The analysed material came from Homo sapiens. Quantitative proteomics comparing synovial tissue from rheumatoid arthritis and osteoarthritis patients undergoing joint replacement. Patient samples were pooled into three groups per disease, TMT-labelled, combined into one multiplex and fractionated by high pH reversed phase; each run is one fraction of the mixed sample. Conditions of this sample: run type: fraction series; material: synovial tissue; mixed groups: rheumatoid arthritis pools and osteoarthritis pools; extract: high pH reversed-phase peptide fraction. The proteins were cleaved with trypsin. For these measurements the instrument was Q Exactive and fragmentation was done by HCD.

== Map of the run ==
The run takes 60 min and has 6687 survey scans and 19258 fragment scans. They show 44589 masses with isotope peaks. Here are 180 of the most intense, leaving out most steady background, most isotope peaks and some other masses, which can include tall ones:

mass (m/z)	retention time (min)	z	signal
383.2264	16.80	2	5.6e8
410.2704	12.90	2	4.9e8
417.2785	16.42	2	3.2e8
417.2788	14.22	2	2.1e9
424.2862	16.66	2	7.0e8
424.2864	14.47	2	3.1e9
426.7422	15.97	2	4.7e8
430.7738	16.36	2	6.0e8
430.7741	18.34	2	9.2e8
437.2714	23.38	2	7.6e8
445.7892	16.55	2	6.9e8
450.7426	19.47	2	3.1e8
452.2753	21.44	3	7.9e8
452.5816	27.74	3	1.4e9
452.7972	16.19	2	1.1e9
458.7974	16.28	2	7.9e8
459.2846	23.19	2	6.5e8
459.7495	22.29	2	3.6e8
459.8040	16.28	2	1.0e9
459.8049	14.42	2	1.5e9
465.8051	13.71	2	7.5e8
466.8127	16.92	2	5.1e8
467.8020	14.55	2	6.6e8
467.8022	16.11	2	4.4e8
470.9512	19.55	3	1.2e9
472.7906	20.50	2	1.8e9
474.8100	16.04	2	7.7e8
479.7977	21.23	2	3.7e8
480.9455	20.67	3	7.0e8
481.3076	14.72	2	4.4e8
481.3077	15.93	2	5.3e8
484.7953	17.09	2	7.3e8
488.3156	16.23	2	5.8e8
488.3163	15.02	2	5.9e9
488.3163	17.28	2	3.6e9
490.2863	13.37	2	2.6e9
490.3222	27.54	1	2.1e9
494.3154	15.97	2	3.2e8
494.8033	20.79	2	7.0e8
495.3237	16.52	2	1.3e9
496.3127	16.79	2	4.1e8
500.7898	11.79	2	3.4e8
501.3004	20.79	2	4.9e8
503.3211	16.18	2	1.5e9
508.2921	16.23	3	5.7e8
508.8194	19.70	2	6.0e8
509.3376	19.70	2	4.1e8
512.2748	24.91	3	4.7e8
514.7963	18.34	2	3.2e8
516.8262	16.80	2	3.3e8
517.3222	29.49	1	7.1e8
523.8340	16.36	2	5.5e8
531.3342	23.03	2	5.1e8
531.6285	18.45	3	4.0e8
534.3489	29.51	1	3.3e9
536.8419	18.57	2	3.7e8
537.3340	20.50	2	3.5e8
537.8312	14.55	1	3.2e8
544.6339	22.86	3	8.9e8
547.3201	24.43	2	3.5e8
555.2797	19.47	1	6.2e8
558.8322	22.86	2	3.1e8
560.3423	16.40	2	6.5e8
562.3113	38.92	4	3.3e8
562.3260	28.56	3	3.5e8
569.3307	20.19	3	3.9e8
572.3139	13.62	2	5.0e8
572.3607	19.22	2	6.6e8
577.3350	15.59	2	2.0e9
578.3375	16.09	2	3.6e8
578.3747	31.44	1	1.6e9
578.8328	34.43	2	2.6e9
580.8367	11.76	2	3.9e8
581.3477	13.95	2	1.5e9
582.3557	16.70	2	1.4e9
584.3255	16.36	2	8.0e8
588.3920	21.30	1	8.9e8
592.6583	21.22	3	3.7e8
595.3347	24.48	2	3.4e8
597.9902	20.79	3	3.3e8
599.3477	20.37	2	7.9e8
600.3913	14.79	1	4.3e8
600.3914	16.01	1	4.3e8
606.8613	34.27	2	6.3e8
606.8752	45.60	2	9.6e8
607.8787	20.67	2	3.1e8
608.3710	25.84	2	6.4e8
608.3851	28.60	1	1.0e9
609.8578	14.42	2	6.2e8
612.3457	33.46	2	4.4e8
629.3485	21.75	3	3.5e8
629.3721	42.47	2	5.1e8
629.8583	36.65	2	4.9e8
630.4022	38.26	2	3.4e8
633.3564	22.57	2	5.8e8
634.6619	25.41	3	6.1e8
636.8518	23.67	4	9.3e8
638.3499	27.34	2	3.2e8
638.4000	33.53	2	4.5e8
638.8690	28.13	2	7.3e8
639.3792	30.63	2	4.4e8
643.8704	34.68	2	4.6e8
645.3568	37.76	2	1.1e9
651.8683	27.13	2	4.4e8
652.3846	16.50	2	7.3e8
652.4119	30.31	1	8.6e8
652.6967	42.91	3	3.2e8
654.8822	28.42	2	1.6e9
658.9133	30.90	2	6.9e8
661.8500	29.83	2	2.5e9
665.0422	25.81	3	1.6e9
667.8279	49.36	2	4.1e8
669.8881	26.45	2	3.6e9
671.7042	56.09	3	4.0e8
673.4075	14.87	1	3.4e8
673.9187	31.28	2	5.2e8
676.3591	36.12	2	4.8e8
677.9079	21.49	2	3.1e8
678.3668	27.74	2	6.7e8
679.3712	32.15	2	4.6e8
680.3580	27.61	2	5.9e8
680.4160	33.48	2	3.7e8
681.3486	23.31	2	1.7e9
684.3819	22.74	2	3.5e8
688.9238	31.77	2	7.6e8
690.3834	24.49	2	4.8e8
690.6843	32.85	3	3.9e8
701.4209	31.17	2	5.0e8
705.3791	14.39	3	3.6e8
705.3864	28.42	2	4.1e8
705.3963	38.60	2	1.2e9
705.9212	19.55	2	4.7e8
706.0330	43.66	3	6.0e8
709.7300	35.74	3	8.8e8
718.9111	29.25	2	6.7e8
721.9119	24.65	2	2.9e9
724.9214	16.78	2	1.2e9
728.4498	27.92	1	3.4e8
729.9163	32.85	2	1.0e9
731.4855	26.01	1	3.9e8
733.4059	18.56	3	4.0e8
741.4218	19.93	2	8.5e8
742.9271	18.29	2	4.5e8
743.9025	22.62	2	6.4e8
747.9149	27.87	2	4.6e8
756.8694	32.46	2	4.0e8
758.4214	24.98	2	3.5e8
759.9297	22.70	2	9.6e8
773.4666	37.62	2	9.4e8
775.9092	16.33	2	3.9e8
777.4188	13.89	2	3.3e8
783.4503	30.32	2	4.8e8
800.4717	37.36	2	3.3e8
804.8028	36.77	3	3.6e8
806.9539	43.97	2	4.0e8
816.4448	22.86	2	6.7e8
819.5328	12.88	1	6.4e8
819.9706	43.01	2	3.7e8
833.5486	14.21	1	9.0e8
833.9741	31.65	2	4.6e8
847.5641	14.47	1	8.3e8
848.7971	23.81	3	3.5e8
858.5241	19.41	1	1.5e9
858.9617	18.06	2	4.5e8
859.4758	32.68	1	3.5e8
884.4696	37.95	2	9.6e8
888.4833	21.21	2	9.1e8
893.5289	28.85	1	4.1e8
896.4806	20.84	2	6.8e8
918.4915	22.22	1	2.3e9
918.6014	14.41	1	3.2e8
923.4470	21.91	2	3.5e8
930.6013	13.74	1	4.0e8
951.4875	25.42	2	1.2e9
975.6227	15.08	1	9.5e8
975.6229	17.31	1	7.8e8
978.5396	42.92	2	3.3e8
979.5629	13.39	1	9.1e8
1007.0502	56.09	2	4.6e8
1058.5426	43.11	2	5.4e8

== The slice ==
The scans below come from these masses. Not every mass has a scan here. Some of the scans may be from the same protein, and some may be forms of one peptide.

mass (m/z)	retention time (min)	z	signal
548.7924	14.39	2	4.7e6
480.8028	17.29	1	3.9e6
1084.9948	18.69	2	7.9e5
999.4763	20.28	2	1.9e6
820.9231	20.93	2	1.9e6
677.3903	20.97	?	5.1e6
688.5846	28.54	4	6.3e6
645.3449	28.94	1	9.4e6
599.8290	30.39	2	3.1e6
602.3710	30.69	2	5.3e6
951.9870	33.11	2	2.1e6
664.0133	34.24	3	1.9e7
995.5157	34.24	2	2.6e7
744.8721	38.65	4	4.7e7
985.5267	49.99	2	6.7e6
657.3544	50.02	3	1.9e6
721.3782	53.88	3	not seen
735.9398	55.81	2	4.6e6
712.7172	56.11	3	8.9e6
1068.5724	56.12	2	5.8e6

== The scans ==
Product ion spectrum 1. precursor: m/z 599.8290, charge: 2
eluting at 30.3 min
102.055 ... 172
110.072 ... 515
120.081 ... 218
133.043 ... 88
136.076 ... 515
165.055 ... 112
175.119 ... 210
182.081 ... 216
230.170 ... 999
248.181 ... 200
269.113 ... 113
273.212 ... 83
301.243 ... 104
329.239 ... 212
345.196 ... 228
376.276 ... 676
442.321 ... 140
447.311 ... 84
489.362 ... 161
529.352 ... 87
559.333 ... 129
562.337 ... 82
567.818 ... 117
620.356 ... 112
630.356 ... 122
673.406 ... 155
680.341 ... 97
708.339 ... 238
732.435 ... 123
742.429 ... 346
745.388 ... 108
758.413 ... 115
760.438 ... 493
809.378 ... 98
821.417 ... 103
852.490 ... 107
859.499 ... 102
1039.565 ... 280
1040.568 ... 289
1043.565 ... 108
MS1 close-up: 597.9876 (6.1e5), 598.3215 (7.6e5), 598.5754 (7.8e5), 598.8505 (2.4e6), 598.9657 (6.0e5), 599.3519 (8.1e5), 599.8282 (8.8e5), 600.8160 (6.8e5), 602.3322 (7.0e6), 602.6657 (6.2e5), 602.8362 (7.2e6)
Putative peptide: [TMT6plex]-VISSGSVASY (99%)
Source protein: Basement membrane-specific heparan sulfate proteoglycan core protein (HSPG2, P98160)
Ion assignments:
136.076 → imm(Y)
182.081 → y1
230.170 → cleaved tag
269.113 → y2
301.243 → a1
329.239 → b1
442.321 → b2
529.352 → b3
673.406 → b5
742.429 → b6-H2O
760.438 → b6
859.499 → b7

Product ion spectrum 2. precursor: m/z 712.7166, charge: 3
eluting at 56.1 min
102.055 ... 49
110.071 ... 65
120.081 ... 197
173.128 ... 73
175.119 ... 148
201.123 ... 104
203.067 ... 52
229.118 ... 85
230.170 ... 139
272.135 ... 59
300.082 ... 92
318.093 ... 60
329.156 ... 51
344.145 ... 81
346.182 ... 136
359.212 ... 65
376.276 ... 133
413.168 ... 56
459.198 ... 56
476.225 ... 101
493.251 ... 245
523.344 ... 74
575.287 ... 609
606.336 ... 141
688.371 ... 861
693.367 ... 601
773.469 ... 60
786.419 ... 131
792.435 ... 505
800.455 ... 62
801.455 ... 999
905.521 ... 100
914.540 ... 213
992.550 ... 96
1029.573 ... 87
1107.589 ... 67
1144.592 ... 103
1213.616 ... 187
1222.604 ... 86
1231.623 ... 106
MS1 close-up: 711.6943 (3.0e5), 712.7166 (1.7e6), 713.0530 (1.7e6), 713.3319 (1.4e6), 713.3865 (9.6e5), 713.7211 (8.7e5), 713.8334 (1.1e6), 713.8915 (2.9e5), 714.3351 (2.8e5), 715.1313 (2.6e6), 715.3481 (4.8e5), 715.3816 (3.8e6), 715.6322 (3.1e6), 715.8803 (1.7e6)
Putative peptide: [TMT6plex]-ETDLLLDDSLVSIFGNR (99%)
Source protein: Peroxiredoxin-5, mitochondrial (PRDX5, P30044)
Ion assignments:
102.055 → imm(E)
120.081 → imm(F)
173.128 → SL-CO internal
175.119 → y1
201.123 → SL internal
203.067 → DS internal
229.118 → DL internal
230.170 → cleaved tag
272.135 → y2-NH3
300.082 → DDS-H2O internal
318.093 → DDS internal
329.156 → y3-NH3
344.145 → LDD internal
346.182 → y3
359.212 → b1
476.225 → y4-NH3
493.251 → y4
575.287 → b3
606.336 → y5
688.371 → b4
693.367 → y6
792.435 → y7
801.455 → b5
905.521 → y8
914.540 → b6
992.550 → y9
1029.573 → b7
1144.592 → b8
1213.616 → b9-H2O
1222.604 → y11
1231.623 → b9

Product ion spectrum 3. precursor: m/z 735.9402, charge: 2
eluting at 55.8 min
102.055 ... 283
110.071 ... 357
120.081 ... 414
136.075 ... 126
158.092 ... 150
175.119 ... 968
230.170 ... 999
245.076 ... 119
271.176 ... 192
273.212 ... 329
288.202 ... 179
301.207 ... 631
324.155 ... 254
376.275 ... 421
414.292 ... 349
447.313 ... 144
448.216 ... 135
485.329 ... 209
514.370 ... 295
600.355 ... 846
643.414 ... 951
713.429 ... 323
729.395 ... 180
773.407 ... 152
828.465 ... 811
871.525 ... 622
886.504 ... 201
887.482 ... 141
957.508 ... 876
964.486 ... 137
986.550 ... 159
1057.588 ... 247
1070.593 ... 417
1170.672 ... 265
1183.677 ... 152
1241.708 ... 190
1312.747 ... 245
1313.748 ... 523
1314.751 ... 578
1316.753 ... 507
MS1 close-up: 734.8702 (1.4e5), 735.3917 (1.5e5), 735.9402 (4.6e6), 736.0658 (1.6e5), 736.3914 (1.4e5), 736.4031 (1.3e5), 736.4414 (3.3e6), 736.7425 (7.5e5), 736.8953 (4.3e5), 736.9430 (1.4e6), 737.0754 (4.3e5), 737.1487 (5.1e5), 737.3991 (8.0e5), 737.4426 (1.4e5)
Putative peptide: [TMT6plex]-ALADLDELLIR (99%)
Source protein: Basement membrane-specific heparan sulfate proteoglycan core protein (HSPG2, P98160)
Ion assignments:
102.055 → imm(E)
158.092 → y1-NH3
175.119 → y1
230.170 → cleaved tag
245.076 → DE internal
271.176 → y2-NH3
273.212 → a1
288.202 → y2
301.207 → b1
414.292 → b2
485.329 → b3
514.370 → y4
600.355 → b4
643.414 → y5
828.465 → b6
871.525 → y7
957.508 → b7
986.550 → y8
1057.588 → y9
1070.593 → b8
1170.672 → y10
1183.677 → b9

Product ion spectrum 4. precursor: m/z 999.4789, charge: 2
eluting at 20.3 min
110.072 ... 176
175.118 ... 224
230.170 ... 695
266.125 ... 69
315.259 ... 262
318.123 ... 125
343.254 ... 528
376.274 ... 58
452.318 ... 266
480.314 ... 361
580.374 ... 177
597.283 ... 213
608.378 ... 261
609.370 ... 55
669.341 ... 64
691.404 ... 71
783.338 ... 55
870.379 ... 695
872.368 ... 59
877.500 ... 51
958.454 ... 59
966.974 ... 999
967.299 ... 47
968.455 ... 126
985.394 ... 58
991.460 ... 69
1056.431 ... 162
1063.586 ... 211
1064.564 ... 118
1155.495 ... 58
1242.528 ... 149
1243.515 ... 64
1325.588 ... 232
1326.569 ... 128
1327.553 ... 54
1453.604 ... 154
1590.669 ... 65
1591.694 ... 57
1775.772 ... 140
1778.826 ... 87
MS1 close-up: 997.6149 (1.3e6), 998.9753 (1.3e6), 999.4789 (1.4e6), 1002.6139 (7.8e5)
Putative peptide: [TMT6plex]-LHQM[Oxidation]SVADSGEYVC[Carbamidomethyl]R at M+1 (99%)
Source protein: Basement membrane-specific heparan sulfate proteoglycan core protein (HSPG2, P98160)
Ion assignments:
110.072 → imm(H)
175.118 → y1
230.170 → cleaved tag
266.125 → HQ internal
315.259 → a1
318.123 → y2-NH3
343.254 → b1
452.318 → a2
480.314 → b2
580.374 → a3
597.283 → y4
608.378 → b3
691.404 → b4-CH4SO
783.338 → y6
870.379 → y7
966.974 → p-CH4SO++
985.394 → y8
1056.431 → y9
1155.495 → y10
1242.528 → y11

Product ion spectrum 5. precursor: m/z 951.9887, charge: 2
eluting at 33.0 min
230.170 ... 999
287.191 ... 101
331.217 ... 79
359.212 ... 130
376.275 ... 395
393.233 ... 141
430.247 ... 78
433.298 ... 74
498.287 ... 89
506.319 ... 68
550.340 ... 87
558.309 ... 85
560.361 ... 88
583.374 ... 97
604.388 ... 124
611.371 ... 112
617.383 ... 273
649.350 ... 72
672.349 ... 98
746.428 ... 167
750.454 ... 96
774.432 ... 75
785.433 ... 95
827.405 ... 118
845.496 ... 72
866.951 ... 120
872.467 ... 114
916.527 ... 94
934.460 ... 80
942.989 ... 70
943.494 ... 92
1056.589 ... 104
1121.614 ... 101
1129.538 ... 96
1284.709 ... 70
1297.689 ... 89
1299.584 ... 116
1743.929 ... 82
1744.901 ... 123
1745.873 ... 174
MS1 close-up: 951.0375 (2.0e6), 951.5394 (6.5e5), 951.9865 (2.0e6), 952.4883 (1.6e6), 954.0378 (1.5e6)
Putative peptide: [TMT6plex]-GPNLYC[Carbamidomethyl]YSDVEK[TMT6plex] (99%)
Source protein: Hemopexin (HPX, P02790)
Ion assignments:
230.170 → cleaved tag
287.191 → b1
376.275 → y1
498.287 → b3
583.374 → a4
604.388 → y3
611.371 → b4
774.432 → b5
934.460 → b6
942.989 → p-H2O++
943.494 → p-H2O++ 13C
1129.538 → y7
1299.584 → b9

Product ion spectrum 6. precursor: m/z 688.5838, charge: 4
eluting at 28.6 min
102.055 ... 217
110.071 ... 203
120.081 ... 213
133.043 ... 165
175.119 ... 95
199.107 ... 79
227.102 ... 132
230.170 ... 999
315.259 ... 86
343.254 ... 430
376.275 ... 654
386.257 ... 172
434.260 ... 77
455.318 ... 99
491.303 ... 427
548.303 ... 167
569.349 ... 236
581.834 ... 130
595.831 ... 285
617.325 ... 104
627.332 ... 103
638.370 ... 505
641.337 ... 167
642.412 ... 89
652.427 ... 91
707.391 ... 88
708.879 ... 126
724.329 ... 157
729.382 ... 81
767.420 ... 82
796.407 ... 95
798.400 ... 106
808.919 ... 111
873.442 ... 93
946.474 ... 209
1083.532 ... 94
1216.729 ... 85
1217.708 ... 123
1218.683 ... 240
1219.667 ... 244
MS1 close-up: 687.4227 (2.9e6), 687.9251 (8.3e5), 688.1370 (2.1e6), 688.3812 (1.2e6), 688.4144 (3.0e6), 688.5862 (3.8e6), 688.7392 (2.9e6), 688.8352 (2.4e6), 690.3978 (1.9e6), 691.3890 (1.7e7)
Putative peptide: not identified

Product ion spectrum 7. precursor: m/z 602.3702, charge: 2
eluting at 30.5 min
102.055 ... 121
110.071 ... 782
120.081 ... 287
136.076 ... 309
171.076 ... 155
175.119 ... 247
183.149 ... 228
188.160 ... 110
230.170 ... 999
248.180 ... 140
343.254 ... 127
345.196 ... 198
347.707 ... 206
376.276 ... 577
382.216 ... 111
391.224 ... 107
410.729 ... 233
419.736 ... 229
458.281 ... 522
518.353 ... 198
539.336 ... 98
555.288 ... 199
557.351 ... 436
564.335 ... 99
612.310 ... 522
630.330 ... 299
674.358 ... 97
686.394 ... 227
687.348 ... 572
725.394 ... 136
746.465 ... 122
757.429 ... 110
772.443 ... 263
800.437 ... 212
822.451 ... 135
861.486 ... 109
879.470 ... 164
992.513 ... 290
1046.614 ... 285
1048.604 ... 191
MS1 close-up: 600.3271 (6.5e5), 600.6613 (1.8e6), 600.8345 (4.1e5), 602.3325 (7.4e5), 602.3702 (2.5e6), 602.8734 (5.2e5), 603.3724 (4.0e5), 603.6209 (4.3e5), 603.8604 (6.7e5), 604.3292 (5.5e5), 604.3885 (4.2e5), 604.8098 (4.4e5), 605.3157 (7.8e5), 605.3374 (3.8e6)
Putative peptide: [TMT6plex]-LDLDAAK[TMT6plex] (99%)
Source protein: Endophilin-B1 (SH3GLB1, Q9Y371)
Ion assignments:
230.170 → cleaved tag
343.254 → b1
376.276 → y1
458.281 → b2
518.353 → y3
686.394 → b4
746.465 → y5
757.429 → b5
861.486 → y6

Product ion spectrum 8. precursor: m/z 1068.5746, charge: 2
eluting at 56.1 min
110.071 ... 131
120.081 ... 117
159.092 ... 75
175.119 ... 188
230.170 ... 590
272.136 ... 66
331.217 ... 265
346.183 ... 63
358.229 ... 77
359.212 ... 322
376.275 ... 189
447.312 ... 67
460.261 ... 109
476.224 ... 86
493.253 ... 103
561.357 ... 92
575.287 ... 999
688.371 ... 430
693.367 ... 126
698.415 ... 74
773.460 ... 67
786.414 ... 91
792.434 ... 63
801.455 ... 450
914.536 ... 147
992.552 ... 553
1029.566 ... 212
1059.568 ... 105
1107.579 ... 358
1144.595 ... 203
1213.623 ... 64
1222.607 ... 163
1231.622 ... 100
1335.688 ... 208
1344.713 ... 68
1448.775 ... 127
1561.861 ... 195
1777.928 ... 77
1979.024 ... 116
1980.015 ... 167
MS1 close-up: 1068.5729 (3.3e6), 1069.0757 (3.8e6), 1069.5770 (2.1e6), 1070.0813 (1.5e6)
Same neutral mass as scan 2, in a different charge state and at about the same time. Recurring here: that scan's b9, y1, y3, y4, y6, y7, y9 and y11.
Putative peptide: [TMT6plex]-ETDLLLDDSLVSIFGNR (99%)
Source protein: Peroxiredoxin-5, mitochondrial (PRDX5, P30044)
Ion assignments:
120.081 → imm(F)
175.119 → y1
230.170 → cleaved tag
272.136 → y2-NH3
331.217 → a1
346.183 → y3
359.212 → b1
460.261 → b2
476.224 → y4-NH3
493.253 → y4
575.287 → b3
688.371 → b4
693.367 → y6
773.460 → a5
792.434 → y7
801.455 → b5
914.536 → b6
992.552 → y9
1029.566 → b7
1059.568 → p-H2O++
1107.579 → y10
1144.595 → b8
1213.623 → b9-H2O
1222.607 → y11
1231.622 → b9
1335.688 → y12
1344.713 → b10
1448.775 → y13
1561.861 → y14
1777.928 → y16

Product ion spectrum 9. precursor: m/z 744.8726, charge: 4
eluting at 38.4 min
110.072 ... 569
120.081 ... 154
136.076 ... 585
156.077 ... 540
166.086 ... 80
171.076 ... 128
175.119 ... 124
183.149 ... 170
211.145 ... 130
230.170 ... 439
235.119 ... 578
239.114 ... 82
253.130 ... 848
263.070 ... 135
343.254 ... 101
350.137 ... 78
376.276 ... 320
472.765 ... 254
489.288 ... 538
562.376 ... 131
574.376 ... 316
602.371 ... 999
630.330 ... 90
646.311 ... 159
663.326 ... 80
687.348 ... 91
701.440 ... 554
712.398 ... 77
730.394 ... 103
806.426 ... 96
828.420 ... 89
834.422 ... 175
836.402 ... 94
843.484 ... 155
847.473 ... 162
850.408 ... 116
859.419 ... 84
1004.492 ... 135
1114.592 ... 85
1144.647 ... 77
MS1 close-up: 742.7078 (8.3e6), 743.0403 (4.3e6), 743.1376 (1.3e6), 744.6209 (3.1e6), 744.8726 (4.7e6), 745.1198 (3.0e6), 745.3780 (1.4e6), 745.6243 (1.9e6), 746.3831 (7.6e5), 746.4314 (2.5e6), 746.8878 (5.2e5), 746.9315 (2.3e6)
Putative peptide: unknown

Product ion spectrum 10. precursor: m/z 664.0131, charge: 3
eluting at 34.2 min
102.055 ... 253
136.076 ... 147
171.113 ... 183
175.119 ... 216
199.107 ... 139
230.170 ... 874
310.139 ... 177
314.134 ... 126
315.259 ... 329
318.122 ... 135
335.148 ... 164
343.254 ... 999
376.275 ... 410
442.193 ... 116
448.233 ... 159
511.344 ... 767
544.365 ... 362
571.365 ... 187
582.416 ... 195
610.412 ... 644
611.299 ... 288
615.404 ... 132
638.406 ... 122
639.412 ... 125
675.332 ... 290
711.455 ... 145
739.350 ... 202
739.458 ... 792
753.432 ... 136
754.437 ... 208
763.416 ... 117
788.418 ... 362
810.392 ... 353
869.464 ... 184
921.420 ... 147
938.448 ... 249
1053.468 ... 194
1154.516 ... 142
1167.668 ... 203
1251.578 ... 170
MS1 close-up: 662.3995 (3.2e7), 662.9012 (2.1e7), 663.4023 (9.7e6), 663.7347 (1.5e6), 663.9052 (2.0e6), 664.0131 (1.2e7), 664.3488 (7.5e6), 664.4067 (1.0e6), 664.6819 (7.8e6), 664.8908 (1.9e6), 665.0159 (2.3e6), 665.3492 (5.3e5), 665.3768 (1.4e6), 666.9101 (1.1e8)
Putative peptide: [TMT6plex]-LPAVEPTDQAQYLC[Carbamidomethyl]R (99%)
Source protein: Basement membrane-specific heparan sulfate proteoglycan core protein (HSPG2, P98160)
Ion assignments:
102.055 → imm(E)
136.076 → imm(Y)
171.113 → AV internal
175.119 → y1
199.107 → PT internal
230.170 → cleaved tag
314.134 → PTD internal
315.259 → a1
318.122 → y2-NH3
335.148 → y2
343.254 → b1
442.193 → PTDQ internal
448.233 → y3
511.344 → b3
582.416 → a4
610.412 → b4
611.299 → y4
711.455 → a5
739.350 → y5
739.458 → b5
810.392 → y6
921.420 → y7-NH3
938.448 → y7
1053.468 → y8
1154.516 → y9
1251.578 → y10

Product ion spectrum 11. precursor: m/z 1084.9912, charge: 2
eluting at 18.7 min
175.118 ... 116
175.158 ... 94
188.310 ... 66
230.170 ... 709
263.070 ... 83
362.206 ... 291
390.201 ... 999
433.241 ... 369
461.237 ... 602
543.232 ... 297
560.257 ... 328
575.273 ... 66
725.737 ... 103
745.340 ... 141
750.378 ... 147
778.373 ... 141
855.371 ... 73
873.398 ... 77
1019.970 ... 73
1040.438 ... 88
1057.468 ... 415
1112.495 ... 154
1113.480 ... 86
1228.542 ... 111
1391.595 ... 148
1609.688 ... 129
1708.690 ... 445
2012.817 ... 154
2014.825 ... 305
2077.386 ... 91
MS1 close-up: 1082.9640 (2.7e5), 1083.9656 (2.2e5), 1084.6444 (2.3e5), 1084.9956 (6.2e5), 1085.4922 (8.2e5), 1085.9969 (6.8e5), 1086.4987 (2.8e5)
Putative peptide: [TMT6plex]-C[Carbamidomethyl]APGYYGNPSQGQPC[Carbamidomethyl]QR (99%)
Source protein: Basement membrane-specific heparan sulfate proteoglycan core protein (HSPG2, P98160)
Ion assignments:
175.118 → y1
230.170 → cleaved tag
362.206 → a1
390.201 → b1
433.241 → a2
461.237 → b2
543.232 → y4-NH3
560.257 → y4
745.340 → y6
750.378 → a5
778.373 → b5
873.398 → y7
1040.438 → y9-NH3
1057.468 → y9
1112.495 → b8
1228.542 → y11
1391.595 → y12
1609.688 → b13

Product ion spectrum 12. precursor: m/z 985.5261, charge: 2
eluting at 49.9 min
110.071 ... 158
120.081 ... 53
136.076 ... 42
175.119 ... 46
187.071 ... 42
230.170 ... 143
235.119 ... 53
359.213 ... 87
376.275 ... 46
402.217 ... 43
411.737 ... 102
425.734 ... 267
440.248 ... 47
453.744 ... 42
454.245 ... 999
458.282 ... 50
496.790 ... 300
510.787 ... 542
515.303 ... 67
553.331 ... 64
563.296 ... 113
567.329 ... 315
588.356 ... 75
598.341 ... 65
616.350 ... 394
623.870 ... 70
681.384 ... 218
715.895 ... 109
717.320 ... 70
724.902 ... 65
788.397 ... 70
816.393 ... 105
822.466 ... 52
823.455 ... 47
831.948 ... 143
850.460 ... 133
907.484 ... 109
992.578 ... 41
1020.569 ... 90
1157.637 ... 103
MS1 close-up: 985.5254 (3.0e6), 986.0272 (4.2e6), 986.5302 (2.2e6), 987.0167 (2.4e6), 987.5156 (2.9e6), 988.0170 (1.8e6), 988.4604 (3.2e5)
Putative peptide: [TMT6plex]-EVGTPHGIILDSVDAAF (99%)
Source protein: Hemopexin (HPX, P02790)
Ion assignments:
110.071 → imm(H)
120.081 → imm(F)
187.071 → DA internal
230.170 → cleaved tag
235.119 → PH internal
359.213 → b1
458.282 → b2
510.787 → b8++
515.303 → b3
567.329 → b9++
588.356 → a4
598.341 → b4-H2O
616.350 → b4
623.870 → b10++
681.384 → b11++
715.895 → b12-H2O++
724.902 → b12++
822.466 → a6
831.948 → b14++
850.460 → b6
907.484 → b7
992.578 → a8
1020.569 → b8

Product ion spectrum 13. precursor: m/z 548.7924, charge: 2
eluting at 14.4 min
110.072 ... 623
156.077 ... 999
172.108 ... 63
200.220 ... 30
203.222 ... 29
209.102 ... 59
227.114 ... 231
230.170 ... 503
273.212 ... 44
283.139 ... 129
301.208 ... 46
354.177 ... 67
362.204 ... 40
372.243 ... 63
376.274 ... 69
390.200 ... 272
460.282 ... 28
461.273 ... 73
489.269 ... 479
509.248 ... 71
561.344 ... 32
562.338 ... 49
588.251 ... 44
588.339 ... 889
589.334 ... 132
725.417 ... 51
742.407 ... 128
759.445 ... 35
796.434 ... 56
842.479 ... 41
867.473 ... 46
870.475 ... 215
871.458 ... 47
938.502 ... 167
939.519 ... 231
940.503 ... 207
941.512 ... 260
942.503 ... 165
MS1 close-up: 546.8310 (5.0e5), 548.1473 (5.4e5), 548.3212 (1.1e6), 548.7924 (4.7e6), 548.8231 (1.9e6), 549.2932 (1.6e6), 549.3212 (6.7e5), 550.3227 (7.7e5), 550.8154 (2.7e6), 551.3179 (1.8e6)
Putative peptide: [TMT6plex]-C[Carbamidomethyl]VVPGQAH (99%)
Source protein: Basement membrane-specific heparan sulfate proteoglycan core protein (HSPG2, P98160)
Ion assignments:
110.072 → imm(H)
156.077 → y1
209.102 → y2-H2O
227.114 → y2
230.170 → cleaved tag
283.139 → PGQ internal
354.177 → PGQA internal
362.204 → a1
390.200 → b1
461.273 → a2
489.269 → b2
509.248 → y5
588.339 → b3
742.407 → b5
842.479 → a6
870.475 → b6
941.512 → b7

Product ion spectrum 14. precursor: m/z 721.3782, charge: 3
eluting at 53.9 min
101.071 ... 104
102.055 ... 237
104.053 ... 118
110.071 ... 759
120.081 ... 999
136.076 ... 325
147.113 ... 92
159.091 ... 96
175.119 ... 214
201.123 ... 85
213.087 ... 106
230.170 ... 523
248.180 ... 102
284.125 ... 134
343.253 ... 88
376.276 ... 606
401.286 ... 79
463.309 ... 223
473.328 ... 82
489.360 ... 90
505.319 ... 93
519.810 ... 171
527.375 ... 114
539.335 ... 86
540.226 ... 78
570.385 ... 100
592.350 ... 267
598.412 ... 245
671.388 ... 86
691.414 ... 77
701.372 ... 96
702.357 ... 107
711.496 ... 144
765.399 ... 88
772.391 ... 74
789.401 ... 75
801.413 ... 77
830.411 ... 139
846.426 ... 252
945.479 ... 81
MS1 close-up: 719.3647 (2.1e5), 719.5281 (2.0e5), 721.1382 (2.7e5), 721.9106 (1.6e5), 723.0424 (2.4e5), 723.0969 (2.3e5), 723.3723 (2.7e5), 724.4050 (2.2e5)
Putative peptide: [TMT6plex]-LLAALM[Oxidation]DDEVGSGEDLLR (90%)
Source protein: Talin-2 (TLN2, Q9Y4G6)
Ion assignments:
102.055 → imm(E)
104.053 → imm(M)
175.119 → y1
230.170 → cleaved tag
343.253 → b1
401.286 → y3
527.375 → b3
598.412 → b4
711.496 → b5
772.391 → y7-NH3
789.401 → y7
846.426 → y8

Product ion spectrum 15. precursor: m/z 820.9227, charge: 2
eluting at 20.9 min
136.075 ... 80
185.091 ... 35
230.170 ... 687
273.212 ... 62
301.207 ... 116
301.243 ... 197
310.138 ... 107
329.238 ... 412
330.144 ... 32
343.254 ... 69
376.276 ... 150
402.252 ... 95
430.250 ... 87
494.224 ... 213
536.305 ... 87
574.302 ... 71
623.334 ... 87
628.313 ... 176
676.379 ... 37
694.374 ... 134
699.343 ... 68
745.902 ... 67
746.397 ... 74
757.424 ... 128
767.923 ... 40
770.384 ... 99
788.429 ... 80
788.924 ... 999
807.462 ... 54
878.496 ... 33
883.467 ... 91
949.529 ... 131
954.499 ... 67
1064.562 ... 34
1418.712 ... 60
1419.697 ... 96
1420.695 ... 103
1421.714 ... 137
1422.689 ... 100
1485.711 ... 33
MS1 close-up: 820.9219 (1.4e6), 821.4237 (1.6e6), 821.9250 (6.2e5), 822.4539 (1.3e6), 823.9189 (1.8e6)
Putative peptide: [TMT6plex]-AEM[Oxidation]DAAIASC[Carbamidomethyl]K[TMT6plex] (99%)
Source protein: Methylmalonate-semialdehyde/malonate-semialdehyde dehydrogenase [acylating], mitochondrial (ALDH6A1, Q02252)
Ion assignments:
230.170 → cleaved tag
273.212 → a1
301.207 → b1
376.276 → y1
402.252 → a2
430.250 → b2
536.305 → y2
623.334 → y3
628.313 → b4-CH4SO
694.374 → y4
770.384 → b6-CH4SO
788.924 → p-CH4SO++
807.462 → y5
878.496 → y6
883.467 → b7-CH4SO
949.529 → y7
1064.562 → y8

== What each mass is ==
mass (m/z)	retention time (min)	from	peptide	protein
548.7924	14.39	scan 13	[TMT6plex]-C[Carbamidomethyl]VVPGQAH	HSPG2
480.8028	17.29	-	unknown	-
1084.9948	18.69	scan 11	[TMT6plex]-C[Carbamidomethyl]APGYYGNPSQGQPC[Carbamidomethyl]QR	HSPG2
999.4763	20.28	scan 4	[TMT6plex]-LHQM[Oxidation]SVADSGEYVC[Carbamidomethyl]R at M+1	HSPG2
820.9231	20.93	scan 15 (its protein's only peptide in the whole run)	[TMT6plex]-AEM[Oxidation]DAAIASC[Carbamidomethyl]K[TMT6plex]	ALDH6A1 (rests on one peptide)
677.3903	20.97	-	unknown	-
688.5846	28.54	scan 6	unknown	-
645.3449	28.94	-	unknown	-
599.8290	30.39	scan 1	[TMT6plex]-VISSGSVASY	HSPG2
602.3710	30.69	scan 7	[TMT6plex]-LDLDAAK[TMT6plex]	SH3GLB1
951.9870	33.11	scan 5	[TMT6plex]-GPNLYC[Carbamidomethyl]YSDVEK[TMT6plex]	HPX
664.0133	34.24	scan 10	[TMT6plex]-LPAVEPTDQAQYLC[Carbamidomethyl]R	HSPG2
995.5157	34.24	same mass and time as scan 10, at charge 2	[TMT6plex]-LPAVEPTDQAQYLC[Carbamidomethyl]R	HSPG2
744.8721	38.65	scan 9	unknown	-
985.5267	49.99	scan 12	[TMT6plex]-EVGTPHGIILDSVDAAF	HPX
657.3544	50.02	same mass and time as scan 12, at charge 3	[TMT6plex]-EVGTPHGIILDSVDAAF	HPX
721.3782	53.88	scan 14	[TMT6plex]-LLAALM[Oxidation]DDEVGSGEDLLR	TLN2
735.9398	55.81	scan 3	[TMT6plex]-ALADLDELLIR	HSPG2
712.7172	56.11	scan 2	[TMT6plex]-ETDLLLDDSLVSIFGNR	PRDX5
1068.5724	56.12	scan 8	[TMT6plex]-ETDLLLDDSLVSIFGNR	PRDX5

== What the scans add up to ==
- Scans 1, 3, 4, 10, 11 and 13: 6 peptides of Basement membrane-specific heparan sulfate proteoglycan core protein (HSPG2, P98160). These scans cover residues 168-177, 1249-1265, 1484-1494, 1920-1934, 2173-2180 and 2683-2697 of its 4391 residues.
- Scans 5 and 12: 2 peptides of Hemopexin (HPX, P02790). These scans cover residues 348-364 and 430-441 of its 462 residues.